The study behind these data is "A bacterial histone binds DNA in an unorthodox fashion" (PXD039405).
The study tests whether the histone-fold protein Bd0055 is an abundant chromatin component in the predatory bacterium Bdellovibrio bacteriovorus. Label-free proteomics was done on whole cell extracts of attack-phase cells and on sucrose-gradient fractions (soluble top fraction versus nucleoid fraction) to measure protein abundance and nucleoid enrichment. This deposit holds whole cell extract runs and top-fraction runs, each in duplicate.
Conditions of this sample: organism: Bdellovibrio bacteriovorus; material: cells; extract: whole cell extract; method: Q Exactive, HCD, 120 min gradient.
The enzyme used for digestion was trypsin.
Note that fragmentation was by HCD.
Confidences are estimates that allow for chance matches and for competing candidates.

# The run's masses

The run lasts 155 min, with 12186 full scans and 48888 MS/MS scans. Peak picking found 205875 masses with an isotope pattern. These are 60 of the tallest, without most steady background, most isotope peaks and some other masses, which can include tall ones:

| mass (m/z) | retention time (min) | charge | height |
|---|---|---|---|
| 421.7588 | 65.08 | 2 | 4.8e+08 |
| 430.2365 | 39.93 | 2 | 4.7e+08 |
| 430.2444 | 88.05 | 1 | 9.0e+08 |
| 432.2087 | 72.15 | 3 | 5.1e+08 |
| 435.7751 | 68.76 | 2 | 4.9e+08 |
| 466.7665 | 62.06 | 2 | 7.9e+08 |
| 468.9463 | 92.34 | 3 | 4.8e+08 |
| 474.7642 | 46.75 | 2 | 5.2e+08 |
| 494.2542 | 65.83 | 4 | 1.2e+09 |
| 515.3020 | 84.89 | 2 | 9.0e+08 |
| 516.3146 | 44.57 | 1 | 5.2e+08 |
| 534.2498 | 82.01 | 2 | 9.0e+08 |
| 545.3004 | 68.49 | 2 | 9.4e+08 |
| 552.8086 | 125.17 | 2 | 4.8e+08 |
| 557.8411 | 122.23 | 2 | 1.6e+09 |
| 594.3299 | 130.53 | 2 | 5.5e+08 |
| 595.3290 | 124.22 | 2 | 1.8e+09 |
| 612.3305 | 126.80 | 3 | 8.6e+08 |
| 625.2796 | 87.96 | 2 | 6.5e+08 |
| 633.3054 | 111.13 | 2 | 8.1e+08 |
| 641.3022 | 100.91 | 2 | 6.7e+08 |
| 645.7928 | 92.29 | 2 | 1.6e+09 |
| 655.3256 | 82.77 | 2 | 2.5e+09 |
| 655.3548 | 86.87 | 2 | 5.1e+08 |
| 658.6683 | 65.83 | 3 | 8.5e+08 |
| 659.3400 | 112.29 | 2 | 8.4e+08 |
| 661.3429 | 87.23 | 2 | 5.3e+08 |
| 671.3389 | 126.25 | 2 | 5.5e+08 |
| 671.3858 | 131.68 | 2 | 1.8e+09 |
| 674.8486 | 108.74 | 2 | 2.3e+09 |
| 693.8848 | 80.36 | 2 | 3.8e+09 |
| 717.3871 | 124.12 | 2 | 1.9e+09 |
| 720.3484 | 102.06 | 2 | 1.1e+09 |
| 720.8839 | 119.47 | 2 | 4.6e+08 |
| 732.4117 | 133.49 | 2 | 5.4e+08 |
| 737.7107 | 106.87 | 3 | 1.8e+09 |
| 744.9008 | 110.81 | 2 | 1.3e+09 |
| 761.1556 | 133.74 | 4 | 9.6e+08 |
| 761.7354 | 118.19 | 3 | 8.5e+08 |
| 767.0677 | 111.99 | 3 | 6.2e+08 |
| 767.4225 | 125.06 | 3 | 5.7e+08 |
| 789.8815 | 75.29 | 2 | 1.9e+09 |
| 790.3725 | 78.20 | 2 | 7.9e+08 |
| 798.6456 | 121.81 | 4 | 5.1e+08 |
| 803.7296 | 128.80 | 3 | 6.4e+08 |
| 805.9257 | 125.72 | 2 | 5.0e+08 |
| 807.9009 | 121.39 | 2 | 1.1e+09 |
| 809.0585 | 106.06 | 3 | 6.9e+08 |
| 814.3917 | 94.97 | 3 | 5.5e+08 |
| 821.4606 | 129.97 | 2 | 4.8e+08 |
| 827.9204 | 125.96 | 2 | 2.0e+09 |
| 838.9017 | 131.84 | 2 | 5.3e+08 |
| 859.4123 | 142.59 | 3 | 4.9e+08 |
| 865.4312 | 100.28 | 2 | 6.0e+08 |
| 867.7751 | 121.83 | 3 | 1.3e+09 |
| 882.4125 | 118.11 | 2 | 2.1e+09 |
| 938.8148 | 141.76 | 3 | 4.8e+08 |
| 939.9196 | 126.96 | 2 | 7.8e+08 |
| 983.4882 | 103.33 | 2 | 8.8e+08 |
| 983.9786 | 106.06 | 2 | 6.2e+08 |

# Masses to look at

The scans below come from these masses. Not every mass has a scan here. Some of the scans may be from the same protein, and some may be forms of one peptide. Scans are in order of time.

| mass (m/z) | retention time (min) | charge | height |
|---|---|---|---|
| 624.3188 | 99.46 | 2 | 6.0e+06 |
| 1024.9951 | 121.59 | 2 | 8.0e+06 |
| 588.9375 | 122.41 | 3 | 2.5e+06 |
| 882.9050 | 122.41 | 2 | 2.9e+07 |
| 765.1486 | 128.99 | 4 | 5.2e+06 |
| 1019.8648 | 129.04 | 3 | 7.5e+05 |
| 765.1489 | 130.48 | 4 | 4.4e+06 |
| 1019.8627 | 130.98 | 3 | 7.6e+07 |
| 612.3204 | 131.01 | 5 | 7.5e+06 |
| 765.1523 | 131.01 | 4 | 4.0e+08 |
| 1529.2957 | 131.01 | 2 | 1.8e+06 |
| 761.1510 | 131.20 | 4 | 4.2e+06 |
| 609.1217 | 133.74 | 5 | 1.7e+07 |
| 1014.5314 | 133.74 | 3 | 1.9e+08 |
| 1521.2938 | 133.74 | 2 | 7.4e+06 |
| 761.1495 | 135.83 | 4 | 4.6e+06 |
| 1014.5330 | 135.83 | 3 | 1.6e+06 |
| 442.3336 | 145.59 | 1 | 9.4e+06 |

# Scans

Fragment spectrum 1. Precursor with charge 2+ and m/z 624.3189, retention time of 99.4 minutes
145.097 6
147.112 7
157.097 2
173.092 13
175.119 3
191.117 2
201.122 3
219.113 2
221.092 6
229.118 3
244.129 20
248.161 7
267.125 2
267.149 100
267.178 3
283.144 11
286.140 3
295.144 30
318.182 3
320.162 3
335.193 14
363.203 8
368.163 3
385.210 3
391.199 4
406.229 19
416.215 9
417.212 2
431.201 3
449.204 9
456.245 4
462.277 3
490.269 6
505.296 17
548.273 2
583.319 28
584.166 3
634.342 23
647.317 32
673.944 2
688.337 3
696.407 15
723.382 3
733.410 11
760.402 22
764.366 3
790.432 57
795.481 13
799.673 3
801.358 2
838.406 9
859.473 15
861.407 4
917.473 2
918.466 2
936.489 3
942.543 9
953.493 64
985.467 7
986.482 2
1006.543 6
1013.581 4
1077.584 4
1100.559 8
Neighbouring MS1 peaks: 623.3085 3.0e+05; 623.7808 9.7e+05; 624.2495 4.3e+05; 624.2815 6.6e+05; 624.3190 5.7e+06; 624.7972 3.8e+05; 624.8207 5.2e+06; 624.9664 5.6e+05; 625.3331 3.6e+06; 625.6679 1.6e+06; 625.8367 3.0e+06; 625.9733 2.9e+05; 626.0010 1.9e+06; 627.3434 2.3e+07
Fragment ions:
- y(1) +K, 147.11
- y(2) +T, 248.16
- y(3) +S, 335.19
- y(4) +A, 406.23
- y(5) +V, 505.30
- y(6) +E, 634.34
- y(7) +V, 733.41
- y(8) +G, 790.43
- y(9) +Y, 953.49
- y(10) +F, 1100.56
- b(2) +FF, 295.14
- a(2), 267.15
- int GV, 157.10
- int VE-CO, 201.12
- int YG, 221.09
- int VE, 229.12
- int GVE, 286.14
- int YGV, 320.16
- int FYG, 368.16
- int GVEV, 385.21
- int YGVE, 449.20
Call: FFYGVEVASTK - 0.99
From: Major outer membrane protein (Bd0427, Q6MQN4)

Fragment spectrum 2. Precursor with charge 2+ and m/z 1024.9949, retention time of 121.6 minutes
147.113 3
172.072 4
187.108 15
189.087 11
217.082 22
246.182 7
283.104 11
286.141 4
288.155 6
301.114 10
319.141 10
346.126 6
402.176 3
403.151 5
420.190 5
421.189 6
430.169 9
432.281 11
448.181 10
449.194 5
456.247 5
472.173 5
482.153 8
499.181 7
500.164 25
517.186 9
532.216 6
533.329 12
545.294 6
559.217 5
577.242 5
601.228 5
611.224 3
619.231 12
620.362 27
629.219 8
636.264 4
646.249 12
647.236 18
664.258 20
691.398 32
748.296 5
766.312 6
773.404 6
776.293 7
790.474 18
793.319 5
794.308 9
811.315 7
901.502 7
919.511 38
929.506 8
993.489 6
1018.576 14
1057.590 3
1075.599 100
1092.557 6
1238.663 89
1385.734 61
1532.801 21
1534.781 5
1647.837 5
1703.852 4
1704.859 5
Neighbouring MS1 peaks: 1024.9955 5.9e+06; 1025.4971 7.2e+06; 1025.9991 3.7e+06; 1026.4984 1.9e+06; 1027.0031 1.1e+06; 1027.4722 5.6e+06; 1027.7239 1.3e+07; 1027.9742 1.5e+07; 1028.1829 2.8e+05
Fragment ions:
- y(1) +K, 147.11
- y(2) +V, 246.18
- y(3) +K(+58.01), 432.28
- y(4) +T, 533.33
- y(5) +S, 620.36
- y(6) +A, 691.40
- y(7) +V, 790.47
- y(8) +E, 919.51
- y(9) +V, 1018.58
- y(10) +G, 1075.60
- y(11) +Y, 1238.66
- y(12) +F, 1385.73
- y(13) +F, 1532.80
- y(15) +GN, 1703.85
- b(2) +SE, 217.08
- b(3) +E, 346.13
- b(5) +GN, 517.19
- b(6) +F, 664.26
- y(8)-H2O, 901.50
- y(10)-H2O, 1057.59
- b(5)-H2O, 499.18
- b(5)-NH3, 500.16
- b(6)-H2O, 646.25
- b(6)-NH3, 647.24
- b(7)-H2O, 793.32
- a(2), 189.09
- a(6), 636.26
- int GN, 172.07
- int EGN-H2O, 283.10
- int GVE, 286.14
- int TK(+58.01), 288.16
- int EGN, 301.11
- int GNF, 319.14
- int EGNF, 448.18
- y(15) 13C, 1704.86
Call: SEEGNFFYGVEVASTK(+58.01)VK - 0.75
From: Major outer membrane protein (Bd0427, Q6MQN4), if the peptide is right

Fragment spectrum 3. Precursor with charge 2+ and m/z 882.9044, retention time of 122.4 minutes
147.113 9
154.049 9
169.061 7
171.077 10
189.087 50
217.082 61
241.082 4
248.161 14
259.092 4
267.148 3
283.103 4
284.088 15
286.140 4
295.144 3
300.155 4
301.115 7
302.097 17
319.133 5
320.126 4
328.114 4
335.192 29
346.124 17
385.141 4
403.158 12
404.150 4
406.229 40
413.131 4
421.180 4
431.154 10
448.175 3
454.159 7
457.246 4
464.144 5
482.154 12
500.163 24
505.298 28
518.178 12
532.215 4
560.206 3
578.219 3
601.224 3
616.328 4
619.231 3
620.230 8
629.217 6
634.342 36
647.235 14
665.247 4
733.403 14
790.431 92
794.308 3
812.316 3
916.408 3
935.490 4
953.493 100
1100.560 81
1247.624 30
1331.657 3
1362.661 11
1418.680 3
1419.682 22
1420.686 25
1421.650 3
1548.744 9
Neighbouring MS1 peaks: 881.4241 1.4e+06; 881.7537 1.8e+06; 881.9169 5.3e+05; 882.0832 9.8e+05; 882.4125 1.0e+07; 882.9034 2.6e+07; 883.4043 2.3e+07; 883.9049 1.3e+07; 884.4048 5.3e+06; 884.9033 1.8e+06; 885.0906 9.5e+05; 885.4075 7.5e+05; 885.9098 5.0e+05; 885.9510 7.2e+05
Compared with scan 1, the neutral mass is about 517.17 Da heavier. The peaks in common include that scan's y(3), y(4), y(5), y(6), y(7), y(8), y(9) and y(10). Moved by the same mass: that scan's b(2) to 812.32 (b(7) here).
Fragment ions:
- y(1) +K, 147.11
- y(2) +T, 248.16
- y(3) +S, 335.19
- y(4) +A, 406.23
- y(5) +V, 505.30
- y(6) +E, 634.34
- y(7) +V, 733.40
- y(8) +G, 790.43
- y(9) +Y, 953.49
- y(10) +F, 1100.56
- y(11) +F, 1247.62
- y(12) +N(+0.98), 1362.66
- y(13) +G, 1419.68
- b(2) +SE, 217.08
- b(3) +E, 346.12
- b(5) +GN(+0.98), 518.18
- b(6) +F, 665.25
- b(7) +F, 812.32
- y(6)-H2O, 616.33
- y(9)-H2O, 935.49
- b(3)-H2O, 328.11
- b(4)-H2O, 385.14
- b(5)-H2O, 500.16
- b(6)-H2O, 647.24
- b(7)-H2O, 794.31
- a(2), 189.09
- int EE-H2O, 241.08
- int EE, 259.09
- int FF-CO, 267.15
- int EGN(+0.98)-H2O, 284.09
- int GVE, 286.14
- int FF, 295.14
- int EVA, 300.16
- int EGN(+0.98), 302.10
- int GN(+0.98)F, 320.13
- y(13) 13C, 1420.69
Call: SEEGN(+0.98)FFYGVEVASTK - 0.99
From: Major outer membrane protein (Bd0427, Q6MQN4)

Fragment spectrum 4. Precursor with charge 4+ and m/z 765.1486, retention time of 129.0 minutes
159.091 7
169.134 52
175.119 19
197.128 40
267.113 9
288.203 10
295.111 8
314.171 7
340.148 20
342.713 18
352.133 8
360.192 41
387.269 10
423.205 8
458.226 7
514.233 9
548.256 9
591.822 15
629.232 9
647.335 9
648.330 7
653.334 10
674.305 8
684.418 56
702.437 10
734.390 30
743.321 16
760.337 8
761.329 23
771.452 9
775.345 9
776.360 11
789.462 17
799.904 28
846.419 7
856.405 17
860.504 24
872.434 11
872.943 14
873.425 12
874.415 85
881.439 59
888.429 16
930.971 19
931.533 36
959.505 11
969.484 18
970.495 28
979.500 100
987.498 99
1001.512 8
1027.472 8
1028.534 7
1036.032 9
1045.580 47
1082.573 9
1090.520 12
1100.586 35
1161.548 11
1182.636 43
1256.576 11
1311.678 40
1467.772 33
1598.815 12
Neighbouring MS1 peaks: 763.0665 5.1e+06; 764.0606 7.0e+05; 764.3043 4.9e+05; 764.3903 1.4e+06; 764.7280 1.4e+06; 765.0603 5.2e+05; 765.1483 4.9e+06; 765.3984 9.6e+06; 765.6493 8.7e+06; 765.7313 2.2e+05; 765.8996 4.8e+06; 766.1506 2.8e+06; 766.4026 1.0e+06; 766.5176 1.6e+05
Fragment ions:
- y(1) +R, 175.12
- y(2) +L, 288.20
- y(3) +V, 387.27
- y(5) +W(+15.99)L, 702.44
- y(6) +S, 789.46
- y(7) +A, 860.50
- y(8) +A, 931.53
- y(9) +N, 1045.58
- y(10) +H, 1182.64
- y(10)++, 591.82
- y(11) +E, 1311.68
- y(13) +GV, 1467.77
- y(13)++, 734.39
- y(14) +M, 1598.82
- y(14)++, 799.90
- y(15)++ +Y, 881.44
- y(16)++ +V, 930.97
- y(17)++ +P, 979.50
- y(17)+++, 653.33
- y(18)++ +L, 1036.03
- b(4), 458.23
- b(6) +SE, 674.31
- b(7) +S, 761.33
- b(8) +L, 874.42
- b(9) +L, 987.50
- b(10) +L, 1100.59
- y(6)-H2O, 771.45
- y(11)-H2O++, 647.34
- y(15)-H2O++, 872.43
- y(17)-H2O++, 970.50
- b(7)-H2O, 743.32
- b(8)-H2O, 856.41
- b(9)-H2O, 969.48
- b(10)-H2O, 1082.57
- a(8), 846.42
- a(9), 959.51
- int PV-CO, 169.13
- int PV, 197.13
- int YM-CO, 267.11
- int YM, 295.11
- int YMG, 352.13
- int PVY, 360.19
- int PVYMG, 548.26
- imm W, 159.09
- y(15)-H2O++ 13C, 872.94
Call: VKDDSESLLLPVYMGVEHNAASW(+15.99)LVLR - 0.99
From: Major outer membrane protein (Bd0427, Q6MQN4)

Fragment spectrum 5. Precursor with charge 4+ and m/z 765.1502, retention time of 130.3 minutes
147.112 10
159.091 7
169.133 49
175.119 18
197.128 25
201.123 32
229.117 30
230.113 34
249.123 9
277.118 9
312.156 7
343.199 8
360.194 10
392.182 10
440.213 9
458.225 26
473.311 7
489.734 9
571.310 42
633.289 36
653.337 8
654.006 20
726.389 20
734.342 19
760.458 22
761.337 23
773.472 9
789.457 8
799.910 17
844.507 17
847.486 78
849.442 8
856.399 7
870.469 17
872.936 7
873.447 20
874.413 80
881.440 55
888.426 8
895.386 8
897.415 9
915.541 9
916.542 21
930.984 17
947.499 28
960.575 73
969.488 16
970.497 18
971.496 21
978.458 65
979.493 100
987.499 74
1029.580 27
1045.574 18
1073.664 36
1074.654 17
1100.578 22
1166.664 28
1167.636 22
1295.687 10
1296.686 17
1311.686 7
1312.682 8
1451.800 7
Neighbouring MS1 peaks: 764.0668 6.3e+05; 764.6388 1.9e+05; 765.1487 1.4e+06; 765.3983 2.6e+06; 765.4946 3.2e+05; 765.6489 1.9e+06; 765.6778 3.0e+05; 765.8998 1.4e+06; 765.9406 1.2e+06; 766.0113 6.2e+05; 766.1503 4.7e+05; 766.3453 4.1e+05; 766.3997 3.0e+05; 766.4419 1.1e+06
The same precursor as scan 4. A modification may sit on another residue here, which would move the fragments between the two sites. Shared peaks include scan 4's b(9), b(10), y(1), y(14)++, y(15)++, y(16)++, y(17)++ and y(17)+++.
Fragment ions:
- y(1) +R, 175.12
- y(6), 773.47
- y(7) +A, 844.51
- y(8) +A, 915.54
- y(9) +N, 1029.58
- y(10) +H, 1166.66
- y(11) +E, 1295.69
- y(13) +GV, 1451.80
- y(13)++, 726.39
- y(14)++ +M(+15.99), 799.91
- y(15)++ +Y, 881.44
- y(16)++ +V, 930.98
- y(17)++ +P, 979.49
- y(17)+++, 653.34
- b(3) +VKD, 343.20
- b(4) +D, 458.23
- b(7) +SES, 761.34
- b(8) +L, 874.41
- b(9) +L, 987.50
- b(10) +L, 1100.58
- b(12) +PV, 1296.69
- y(15)-CH4SO++, 849.44
- y(17)-CH4SO++, 947.50
- y(17)-H2O++, 970.50
- b(4)-H2O, 440.21
- b(8)-H2O, 856.40
- b(9)-H2O, 969.49
- b(16)-H2O++, 872.94
- b(16)-NH3++, 873.45
- int PV-CO, 169.13
- int PV, 197.13
- int SL, 201.12
- int VE, 229.12
- int AAS, 230.11
- int PVY, 360.19
- imm W, 159.09
Call: VKDDSESLLLPVYM(+15.99)GVEHNAASWLVLR - 0.99
From: Major outer membrane protein (Bd0427, Q6MQN4)

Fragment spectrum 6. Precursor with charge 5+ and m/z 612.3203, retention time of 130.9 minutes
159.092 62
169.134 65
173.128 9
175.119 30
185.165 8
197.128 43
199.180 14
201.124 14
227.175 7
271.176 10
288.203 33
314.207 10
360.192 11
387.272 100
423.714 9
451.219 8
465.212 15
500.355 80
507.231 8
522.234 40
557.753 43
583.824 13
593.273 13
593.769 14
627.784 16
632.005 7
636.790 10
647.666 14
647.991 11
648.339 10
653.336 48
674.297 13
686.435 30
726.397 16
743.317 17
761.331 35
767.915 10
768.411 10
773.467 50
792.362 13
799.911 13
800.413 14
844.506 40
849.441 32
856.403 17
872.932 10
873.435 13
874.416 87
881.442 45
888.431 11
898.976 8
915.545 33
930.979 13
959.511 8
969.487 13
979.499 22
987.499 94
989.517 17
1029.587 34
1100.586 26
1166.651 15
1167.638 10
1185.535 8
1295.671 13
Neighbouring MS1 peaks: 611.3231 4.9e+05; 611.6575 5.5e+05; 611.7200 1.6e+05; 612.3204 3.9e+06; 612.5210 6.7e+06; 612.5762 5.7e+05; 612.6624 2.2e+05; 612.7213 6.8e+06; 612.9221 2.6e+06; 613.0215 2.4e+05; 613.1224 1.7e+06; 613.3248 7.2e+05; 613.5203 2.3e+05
The same neutral mass as scan 4, at another charge, but 2 min later. A modification may sit on another residue here, which would move the fragments between the two sites. Recurring here: scan 4's y(1), y(2), y(3), y(14)++, y(15)++, y(16)++, y(17)++ and y(17)+++.
Fragment ions:
- y(1) +R, 175.12
- y(2) +L, 288.20
- y(3) +V, 387.27
- y(4) +L, 500.36
- y(5) +W, 686.44
- y(6) +S, 773.47
- y(7) +A, 844.51
- y(8) +A, 915.55
- y(9) +N, 1029.59
- y(10) +H, 1166.65
- y(10)++, 583.82
- y(13)++ +GVE, 726.40
- y(14)++ +M(+15.99), 799.91
- y(15)++ +Y, 881.44
- y(16)++ +V, 930.98
- y(17)++ +P, 979.50
- y(17)+++, 653.34
- b(6), 674.30
- b(7) +S, 761.33
- b(8) +L, 874.42
- b(9) +L, 987.50
- b(10) +L, 1100.59
- y(2)-NH3, 271.18
- y(14)-CH4SO++, 767.92
- y(15)-CH4SO++, 849.44
- y(16)-CH4SO++, 898.98
- b(7)-H2O, 743.32
- b(8)-H2O, 856.40
- b(9)-H2O, 969.49
- b(16)-NH3++, 873.44
- a(9), 959.51
- int PV-CO, 169.13
- int SL-CO, 173.13
- int PV, 197.13
- int LL-CO, 199.18
- int SL, 201.12
- int LL, 227.18
- int SLL, 314.21
- int PVY, 360.19
- int PVYM(+15.99), 507.23
- imm W, 159.09
- y(14)-CH4SO++ 13C, 768.41
- y(14)++ 13C, 800.41
Call: VKDDSESLLLPVYM(+15.99)GVEHNAASWLVLR - 0.99
From: Major outer membrane protein (Bd0427, Q6MQN4)

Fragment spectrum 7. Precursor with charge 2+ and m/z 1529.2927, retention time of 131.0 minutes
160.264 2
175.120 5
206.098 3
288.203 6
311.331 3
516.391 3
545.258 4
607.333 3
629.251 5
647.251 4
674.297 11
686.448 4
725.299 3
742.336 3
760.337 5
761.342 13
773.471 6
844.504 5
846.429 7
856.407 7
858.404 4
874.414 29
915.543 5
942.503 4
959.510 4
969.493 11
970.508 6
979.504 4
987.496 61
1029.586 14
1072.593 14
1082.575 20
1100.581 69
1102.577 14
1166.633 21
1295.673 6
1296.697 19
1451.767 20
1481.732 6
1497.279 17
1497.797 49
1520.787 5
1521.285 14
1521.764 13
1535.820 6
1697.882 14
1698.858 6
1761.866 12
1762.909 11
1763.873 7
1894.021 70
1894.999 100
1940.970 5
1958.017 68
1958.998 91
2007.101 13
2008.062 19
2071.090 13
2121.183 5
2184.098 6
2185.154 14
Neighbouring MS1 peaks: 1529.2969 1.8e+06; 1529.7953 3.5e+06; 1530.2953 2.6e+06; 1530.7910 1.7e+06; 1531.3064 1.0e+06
Same neutral mass as scan 5, in a different charge state. Shared peaks include scan 5's b(12), y(1), y(6), y(7), y(8), y(9), y(11) and y(17)++.
Fragment ions:
- y(1) +R, 175.12
- y(2) +L, 288.20
- y(5) +WLV, 686.45
- y(6) +S, 773.47
- y(7) +A, 844.50
- y(8) +A, 915.54
- y(9) +N, 1029.59
- y(10) +H, 1166.63
- y(11) +E, 1295.67
- y(13) +GV, 1451.77
- y(15) +YM(+15.99), 1761.87
- y(17) +PV, 1958.02
- y(17)++, 979.50
- y(18) +L, 2071.09
- b(5), 545.26
- b(6) +E, 674.30
- b(7) +S, 761.34
- b(8) +L, 874.41
- b(9) +L, 987.50
- b(10) +L, 1100.58
- b(12) +PV, 1296.70
- b(16), 1762.91
- y(15)-CH4SO, 1697.88
- y(17)-NH3, 1940.97
- y(17)-H2O++, 970.51
- b(8)-H2O, 856.41
- b(9)-H2O, 969.49
- b(10)-H2O, 1082.58
- a(9), 959.51
- a(10), 1072.59
- p-NH3++, 1520.79
- p-NH3++ 13C, 1521.29
Call: VKDDSESLLLPVYM(+15.99)GVEHNAASWLVLR - 0.99
From: Major outer membrane protein (Bd0427, Q6MQN4)

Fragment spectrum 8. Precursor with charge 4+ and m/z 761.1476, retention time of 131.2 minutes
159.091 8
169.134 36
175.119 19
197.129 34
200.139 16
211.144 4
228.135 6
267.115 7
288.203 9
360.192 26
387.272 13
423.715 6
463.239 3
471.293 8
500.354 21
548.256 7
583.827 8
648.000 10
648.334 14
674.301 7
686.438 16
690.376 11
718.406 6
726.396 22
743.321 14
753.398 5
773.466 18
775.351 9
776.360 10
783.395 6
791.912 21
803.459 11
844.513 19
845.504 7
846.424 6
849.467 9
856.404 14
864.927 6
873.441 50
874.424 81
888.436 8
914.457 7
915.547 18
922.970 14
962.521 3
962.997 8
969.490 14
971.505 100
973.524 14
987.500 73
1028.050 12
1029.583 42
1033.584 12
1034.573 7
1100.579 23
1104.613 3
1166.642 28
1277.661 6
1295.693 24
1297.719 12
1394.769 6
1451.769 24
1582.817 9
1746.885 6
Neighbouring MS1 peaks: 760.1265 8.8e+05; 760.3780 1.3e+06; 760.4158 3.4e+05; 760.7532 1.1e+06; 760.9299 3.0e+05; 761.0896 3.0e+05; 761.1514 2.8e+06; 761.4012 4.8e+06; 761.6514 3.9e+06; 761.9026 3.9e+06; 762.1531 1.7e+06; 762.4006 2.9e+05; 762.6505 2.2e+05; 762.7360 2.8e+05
Against scan 6, this peptide measures about 16.00 Da lighter. Recurring here: scan 6's y(5), y(6), y(7), y(8), y(9), y(10), y(10)++ and y(13)++. Shifted by that mass, divided by the ion's charge: that scan's y(14)++ to 791.91, y(15)++ to 873.44, y(16)++ to 922.97, y(17)++ to 971.51, y(17)+++ to 648.00.
Fragment ions:
- y(1) +R, 175.12
- y(2) +L, 288.20
- y(3) +V, 387.27
- y(4) +L, 500.35
- y(5) +W, 686.44
- y(6) +S, 773.47
- y(7) +A, 844.51
- y(8) +A, 915.55
- y(9) +N, 1029.58
- y(10) +H, 1166.64
- y(10)++, 583.83
- y(11) +E, 1295.69
- y(11)++, 648.33
- y(12) +V, 1394.77
- y(13) +G, 1451.77
- y(13)++, 726.40
- y(14) +M, 1582.82
- y(14)++, 791.91
- y(15)++ +Y, 873.44
- y(16)++ +V, 922.97
- y(17)++ +P, 971.51
- y(17)+++, 648.00
- y(18)++ +L, 1028.05
- b(6), 674.30
- b(8) +SL, 874.42
- b(9) +L, 987.50
- b(10) +L, 1100.58
- b(16), 1746.89
- y(11)-H2O, 1277.66
- y(14)-NH3++, 783.40
- y(15)-NH3++, 864.93
- y(16)-NH3++, 914.46
- y(17)-NH3++, 963.00
- b(2)-NH3, 211.14
- b(7)-H2O, 743.32
- b(8)-H2O, 856.40
- b(9)-H2O, 969.49
- a(8), 846.42
- int PV-CO, 169.13
- int PV, 197.13
- int PVY, 360.19
- int PVYMG, 548.26
- imm W, 159.09
Call: VKDDSESLLLPVYMGVEHNAASWLVLR - 0.99
From: Major outer membrane protein (Bd0427, Q6MQN4)

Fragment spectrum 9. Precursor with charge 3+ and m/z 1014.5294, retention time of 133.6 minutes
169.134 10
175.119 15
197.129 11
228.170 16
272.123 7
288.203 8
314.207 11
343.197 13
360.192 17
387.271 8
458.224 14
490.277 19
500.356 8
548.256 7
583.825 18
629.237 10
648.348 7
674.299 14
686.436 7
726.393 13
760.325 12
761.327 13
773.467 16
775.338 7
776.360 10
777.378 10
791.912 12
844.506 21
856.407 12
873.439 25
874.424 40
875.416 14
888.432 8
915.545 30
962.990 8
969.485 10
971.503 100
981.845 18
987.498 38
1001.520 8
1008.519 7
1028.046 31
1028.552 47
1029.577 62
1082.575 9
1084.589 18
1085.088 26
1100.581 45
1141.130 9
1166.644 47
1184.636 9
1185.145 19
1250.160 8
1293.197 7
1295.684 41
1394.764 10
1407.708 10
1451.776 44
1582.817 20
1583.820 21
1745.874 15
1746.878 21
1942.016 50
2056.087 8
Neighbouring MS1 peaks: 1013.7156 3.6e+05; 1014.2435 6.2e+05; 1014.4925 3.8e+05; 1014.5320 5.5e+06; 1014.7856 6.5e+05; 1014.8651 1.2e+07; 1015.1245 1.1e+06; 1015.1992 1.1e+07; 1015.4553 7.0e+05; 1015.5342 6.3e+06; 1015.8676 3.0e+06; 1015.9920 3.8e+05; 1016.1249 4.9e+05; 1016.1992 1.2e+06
The same neutral mass as scan 8, in a different charge state, but 2 min later. Recurring here: that scan's y(12), y(13), y(13)++, y(14), y(14)++, y(15)++, y(17)++ and y(18)++.
Fragment ions:
- y(1) +R, 175.12
- y(2) +L, 288.20
- y(3) +V, 387.27
- y(4) +L, 500.36
- y(5) +W, 686.44
- y(6) +S, 773.47
- y(7) +A, 844.51
- y(8) +A, 915.55
- y(9) +N, 1029.58
- y(10) +H, 1166.64
- y(10)++, 583.83
- y(11) +E, 1295.68
- y(11)++, 648.35
- y(12) +V, 1394.76
- y(13) +G, 1451.78
- y(13)++, 726.39
- y(14) +M, 1582.82
- y(14)++, 791.91
- y(15) +Y, 1745.87
- y(15)++, 873.44
- y(17) +PV, 1942.02
- y(17)++, 971.50
- y(18)++ +L, 1028.05
- y(19)++ +L, 1084.59
- y(20)++ +L, 1141.13
- y(21)++ +S, 1184.64
- y(25)++, 1407.71
- b(2) +VK, 228.17
- b(3) +D, 343.20
- b(4) +D, 458.22
- b(6) +SE, 674.30
- b(7) +S, 761.33
- b(8) +L, 874.42
- b(9) +L, 987.50
- b(10) +L, 1100.58
- y(17)-NH3++, 962.99
- b(8)-H2O, 856.41
- b(9)-H2O, 969.49
- b(10)-H2O, 1082.58
- p-H2O+++, 1008.52
- int PV-CO, 169.13
- int PV, 197.13
- int SLL, 314.21
- int PVY, 360.19
- int PVYMG, 548.26
- y(18)++ 13C, 1028.55
- y(19)++ 13C, 1085.09
- y(21)++ 13C, 1185.15
- y(14) 13C, 1583.82
- y(15) 13C, 1746.88
Call: VKDDSESLLLPVYMGVEHNAASWLVLR - 0.99
From: Major outer membrane protein (Bd0427, Q6MQN4)

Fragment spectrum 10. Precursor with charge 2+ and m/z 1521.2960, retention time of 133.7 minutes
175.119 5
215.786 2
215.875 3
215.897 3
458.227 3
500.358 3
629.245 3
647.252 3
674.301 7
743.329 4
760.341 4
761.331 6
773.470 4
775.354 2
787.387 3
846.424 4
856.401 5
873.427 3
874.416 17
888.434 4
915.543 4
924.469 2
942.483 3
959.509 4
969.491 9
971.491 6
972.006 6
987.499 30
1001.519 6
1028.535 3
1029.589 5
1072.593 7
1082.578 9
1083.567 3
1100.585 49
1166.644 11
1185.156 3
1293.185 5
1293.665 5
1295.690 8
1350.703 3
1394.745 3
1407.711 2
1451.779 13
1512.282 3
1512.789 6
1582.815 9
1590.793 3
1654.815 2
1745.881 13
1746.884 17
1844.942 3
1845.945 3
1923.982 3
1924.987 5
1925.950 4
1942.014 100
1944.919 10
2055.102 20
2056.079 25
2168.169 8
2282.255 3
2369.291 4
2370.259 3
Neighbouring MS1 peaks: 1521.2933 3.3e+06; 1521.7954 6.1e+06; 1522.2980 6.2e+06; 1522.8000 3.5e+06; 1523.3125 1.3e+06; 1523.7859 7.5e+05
The same neutral mass as scan 9, in a different charge state and at about the same time. Shared peaks include that scan's y(10), y(11), y(12), y(13), y(14), y(15), y(17) and y(25)++.
Fragment ions:
- y(1) +R, 175.12
- y(4) +LVL, 500.36
- y(6) +SW, 773.47
- y(8) +AA, 915.54
- y(9) +N, 1029.59
- y(10) +H, 1166.64
- y(11) +E, 1295.69
- y(12) +V, 1394.75
- y(13) +G, 1451.78
- y(14) +M, 1582.82
- y(15) +Y, 1745.88
- y(16) +V, 1844.94
- y(17) +P, 1942.01
- y(18) +L, 2055.10
- y(19) +L, 2168.17
- y(25)++, 1407.71
- b(4), 458.23
- b(6) +SE, 674.30
- b(7) +S, 761.33
- b(8) +L, 874.42
- b(9) +L, 987.50
- b(10) +L, 1100.59
- b(14), 1590.79
- b(16) +GV, 1746.88
- y(17)-H2O, 1923.98
- y(17)-NH3, 1924.99
- b(7)-H2O, 743.33
- b(8)-H2O, 856.40
- b(9)-H2O, 969.49
- b(10)-H2O, 1082.58
- b(10)-NH3, 1083.57
- b(14)-NH3++, 787.39
- a(8), 846.42
- a(9), 959.51
- a(10), 1072.59
- p-H2O++, 1512.28
- p-NH3++, 1512.79
- y(16) 13C, 1845.95
Call: VKDDSESLLLPVYMGVEHNAASWLVLR - 0.99
From: Major outer membrane protein (Bd0427, Q6MQN4)

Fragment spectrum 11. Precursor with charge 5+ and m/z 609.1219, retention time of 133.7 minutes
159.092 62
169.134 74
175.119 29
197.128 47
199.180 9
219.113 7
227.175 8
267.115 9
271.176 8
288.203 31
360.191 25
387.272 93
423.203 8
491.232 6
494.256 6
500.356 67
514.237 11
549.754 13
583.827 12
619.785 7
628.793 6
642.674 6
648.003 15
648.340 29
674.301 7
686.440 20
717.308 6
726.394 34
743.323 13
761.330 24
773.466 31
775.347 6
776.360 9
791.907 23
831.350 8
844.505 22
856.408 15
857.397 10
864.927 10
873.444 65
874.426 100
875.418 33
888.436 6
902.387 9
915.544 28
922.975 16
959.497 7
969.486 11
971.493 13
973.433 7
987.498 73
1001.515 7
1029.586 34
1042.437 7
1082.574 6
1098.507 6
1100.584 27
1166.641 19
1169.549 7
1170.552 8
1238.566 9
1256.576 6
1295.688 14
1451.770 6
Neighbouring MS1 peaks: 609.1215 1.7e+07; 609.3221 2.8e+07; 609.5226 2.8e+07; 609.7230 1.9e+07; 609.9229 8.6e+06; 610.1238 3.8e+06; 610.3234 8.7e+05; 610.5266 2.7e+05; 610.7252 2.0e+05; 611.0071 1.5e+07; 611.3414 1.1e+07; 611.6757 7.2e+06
Same neutral mass as scan 10, in a different charge state and at about the same time. The peaks in common include that scan's y(1), y(4), y(6), y(8), y(9), y(10), y(11) and y(13).
Fragment ions:
- y(1) +R, 175.12
- y(2) +L, 288.20
- y(3) +V, 387.27
- y(4) +L, 500.36
- y(5) +W, 686.44
- y(6) +S, 773.47
- y(7) +A, 844.51
- y(8) +A, 915.54
- y(9) +N, 1029.59
- y(10) +H, 1166.64
- y(10)++, 583.83
- y(11) +E, 1295.69
- y(11)++, 648.34
- y(13) +GV, 1451.77
- y(13)++, 726.39
- y(14)++ +M, 791.91
- y(15)++ +Y, 873.44
- y(16)++ +V, 922.98
- y(17)++ +P, 971.49
- y(17)+++, 648.00
- b(6), 674.30
- b(7) +S, 761.33
- b(8) +L, 874.43
- b(9) +L, 987.50
- b(9)++, 494.26
- b(10) +L, 1100.58
- y(2)-NH3, 271.18
- y(15)-NH3++, 864.93
- b(7)-H2O, 743.32
- b(8)-H2O, 856.41
- b(8)-NH3, 857.40
- b(9)-H2O, 969.49
- b(10)-H2O, 1082.57
- int PV-CO, 169.13
- int PV, 197.13
- int LL-CO, 199.18
- int LL, 227.18
- int PVY, 360.19
- int PVYM, 491.23
- imm W, 159.09
Call: VKDDSESLLLPVYMGVEHNAASWLVLR - 0.99
From: Major outer membrane protein (Bd0427, Q6MQN4)

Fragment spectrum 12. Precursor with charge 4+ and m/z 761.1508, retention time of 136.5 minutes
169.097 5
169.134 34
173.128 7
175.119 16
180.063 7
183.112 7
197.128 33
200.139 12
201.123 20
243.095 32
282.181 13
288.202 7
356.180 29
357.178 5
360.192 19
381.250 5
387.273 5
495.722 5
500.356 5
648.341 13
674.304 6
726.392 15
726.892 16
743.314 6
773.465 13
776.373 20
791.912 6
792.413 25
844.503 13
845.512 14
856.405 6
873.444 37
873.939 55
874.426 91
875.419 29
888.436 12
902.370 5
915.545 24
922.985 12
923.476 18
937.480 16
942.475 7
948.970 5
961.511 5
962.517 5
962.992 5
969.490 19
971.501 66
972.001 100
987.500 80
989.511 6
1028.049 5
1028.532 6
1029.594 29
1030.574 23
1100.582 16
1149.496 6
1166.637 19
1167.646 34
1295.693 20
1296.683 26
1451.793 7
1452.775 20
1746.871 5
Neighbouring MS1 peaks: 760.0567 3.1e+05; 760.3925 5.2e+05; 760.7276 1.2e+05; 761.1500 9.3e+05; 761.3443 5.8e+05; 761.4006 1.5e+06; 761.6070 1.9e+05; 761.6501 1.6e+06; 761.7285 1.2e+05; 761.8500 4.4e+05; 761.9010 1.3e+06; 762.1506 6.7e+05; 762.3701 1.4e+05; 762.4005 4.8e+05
Same neutral mass as scan 11, in a different charge state, but 3 min later. Recurring here: that scan's y(11), y(11)++, y(13), y(13)++, y(14)++, y(15)++, y(16)++ and y(17)++.
Fragment ions:
- y(1) +R, 175.12
- y(2) +L, 288.20
- y(3) +V, 387.27
- y(4) +L, 500.36
- y(6) +SW, 773.47
- y(7) +A, 844.50
- y(8) +A, 915.55
- y(9) +N, 1029.59
- y(10) +H, 1166.64
- y(11) +E, 1295.69
- y(11)++, 648.34
- y(13) +GV, 1451.79
- y(13)++, 726.39
- y(14)++ +M, 791.91
- y(15)++ +Y, 873.44
- y(16)++ +V, 922.99
- y(17)++ +P, 971.50
- y(18)++ +L, 1028.05
- b(6), 674.30
- b(8) +SL, 874.43
- b(9) +L, 987.50
- b(10) +L, 1100.58
- b(12) +PV, 1296.68
- b(16), 1746.87
- b(16)++, 873.94
- y(17)-H2O++, 962.52
- y(17)-NH3++, 962.99
- b(7)-H2O, 743.31
- b(8)-H2O, 856.41
- b(9)-H2O, 969.49
- int PV-CO, 169.13
- int SL-CO, 173.13
- int SL-H2O, 183.11
- int PV, 197.13
- int SL, 201.12
- int PVY, 360.19
- y(13)++ 13C, 726.89
- y(7) 13C, 845.51
- y(17)++ 13C, 972.00
Call: VKDDSESLLLPVYMGVEHNAASWLVLR - 0.99
From: Major outer membrane protein (Bd0427, Q6MQN4)

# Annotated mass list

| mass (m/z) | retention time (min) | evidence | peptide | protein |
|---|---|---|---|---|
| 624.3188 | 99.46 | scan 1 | FFYGVEVASTK | Major outer membrane protein (Q6MQN4) |
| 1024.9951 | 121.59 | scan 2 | SEEGNFFYGVEVASTK(+58.01)VK (uncertain) | Major outer membrane protein (Q6MQN4), if the peptide is right |
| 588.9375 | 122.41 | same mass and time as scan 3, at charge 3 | SEEGN(+0.98)FFYGVEVASTK | Major outer membrane protein (Q6MQN4) |
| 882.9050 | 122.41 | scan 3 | SEEGN(+0.98)FFYGVEVASTK | Major outer membrane protein (Q6MQN4) |
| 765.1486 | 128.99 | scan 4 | VKDDSESLLLPVYMGVEHNAASW(+15.99)LVLR | Major outer membrane protein (Q6MQN4) |
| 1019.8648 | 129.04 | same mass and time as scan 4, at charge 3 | VKDDSESLLLPVYMGVEHNAASW(+15.99)LVLR | Major outer membrane protein (Q6MQN4) |
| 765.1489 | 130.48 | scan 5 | VKDDSESLLLPVYM(+15.99)GVEHNAASWLVLR | Major outer membrane protein (Q6MQN4) |
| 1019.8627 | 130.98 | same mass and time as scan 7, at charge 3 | VKDDSESLLLPVYM(+15.99)GVEHNAASWLVLR | Major outer membrane protein (Q6MQN4) |
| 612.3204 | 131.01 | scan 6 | VKDDSESLLLPVYM(+15.99)GVEHNAASWLVLR | Major outer membrane protein (Q6MQN4) |
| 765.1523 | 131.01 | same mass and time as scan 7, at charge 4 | VKDDSESLLLPVYM(+15.99)GVEHNAASWLVLR | Major outer membrane protein (Q6MQN4) |
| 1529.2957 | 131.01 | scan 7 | VKDDSESLLLPVYM(+15.99)GVEHNAASWLVLR | Major outer membrane protein (Q6MQN4) |
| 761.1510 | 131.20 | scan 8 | VKDDSESLLLPVYMGVEHNAASWLVLR | Major outer membrane protein (Q6MQN4) |
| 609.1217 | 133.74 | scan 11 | VKDDSESLLLPVYMGVEHNAASWLVLR | Major outer membrane protein (Q6MQN4) |
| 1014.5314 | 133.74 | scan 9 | VKDDSESLLLPVYMGVEHNAASWLVLR | Major outer membrane protein (Q6MQN4) |
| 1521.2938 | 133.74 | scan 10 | VKDDSESLLLPVYMGVEHNAASWLVLR | Major outer membrane protein (Q6MQN4) |
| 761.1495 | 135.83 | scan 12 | VKDDSESLLLPVYMGVEHNAASWLVLR | Major outer membrane protein (Q6MQN4) |
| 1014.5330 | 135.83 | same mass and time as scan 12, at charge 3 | VKDDSESLLLPVYMGVEHNAASWLVLR | Major outer membrane protein (Q6MQN4) |
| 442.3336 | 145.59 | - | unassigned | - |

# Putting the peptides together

- Scans 1, 3, 4, 5, 6, 7, 8, 9, 10, 11 and 12: 3 peptides of Major outer membrane protein (Bd0427, Q6MQN4). These scans cover residues 243-285 of its 353 residues. Scan 2 may belong here too.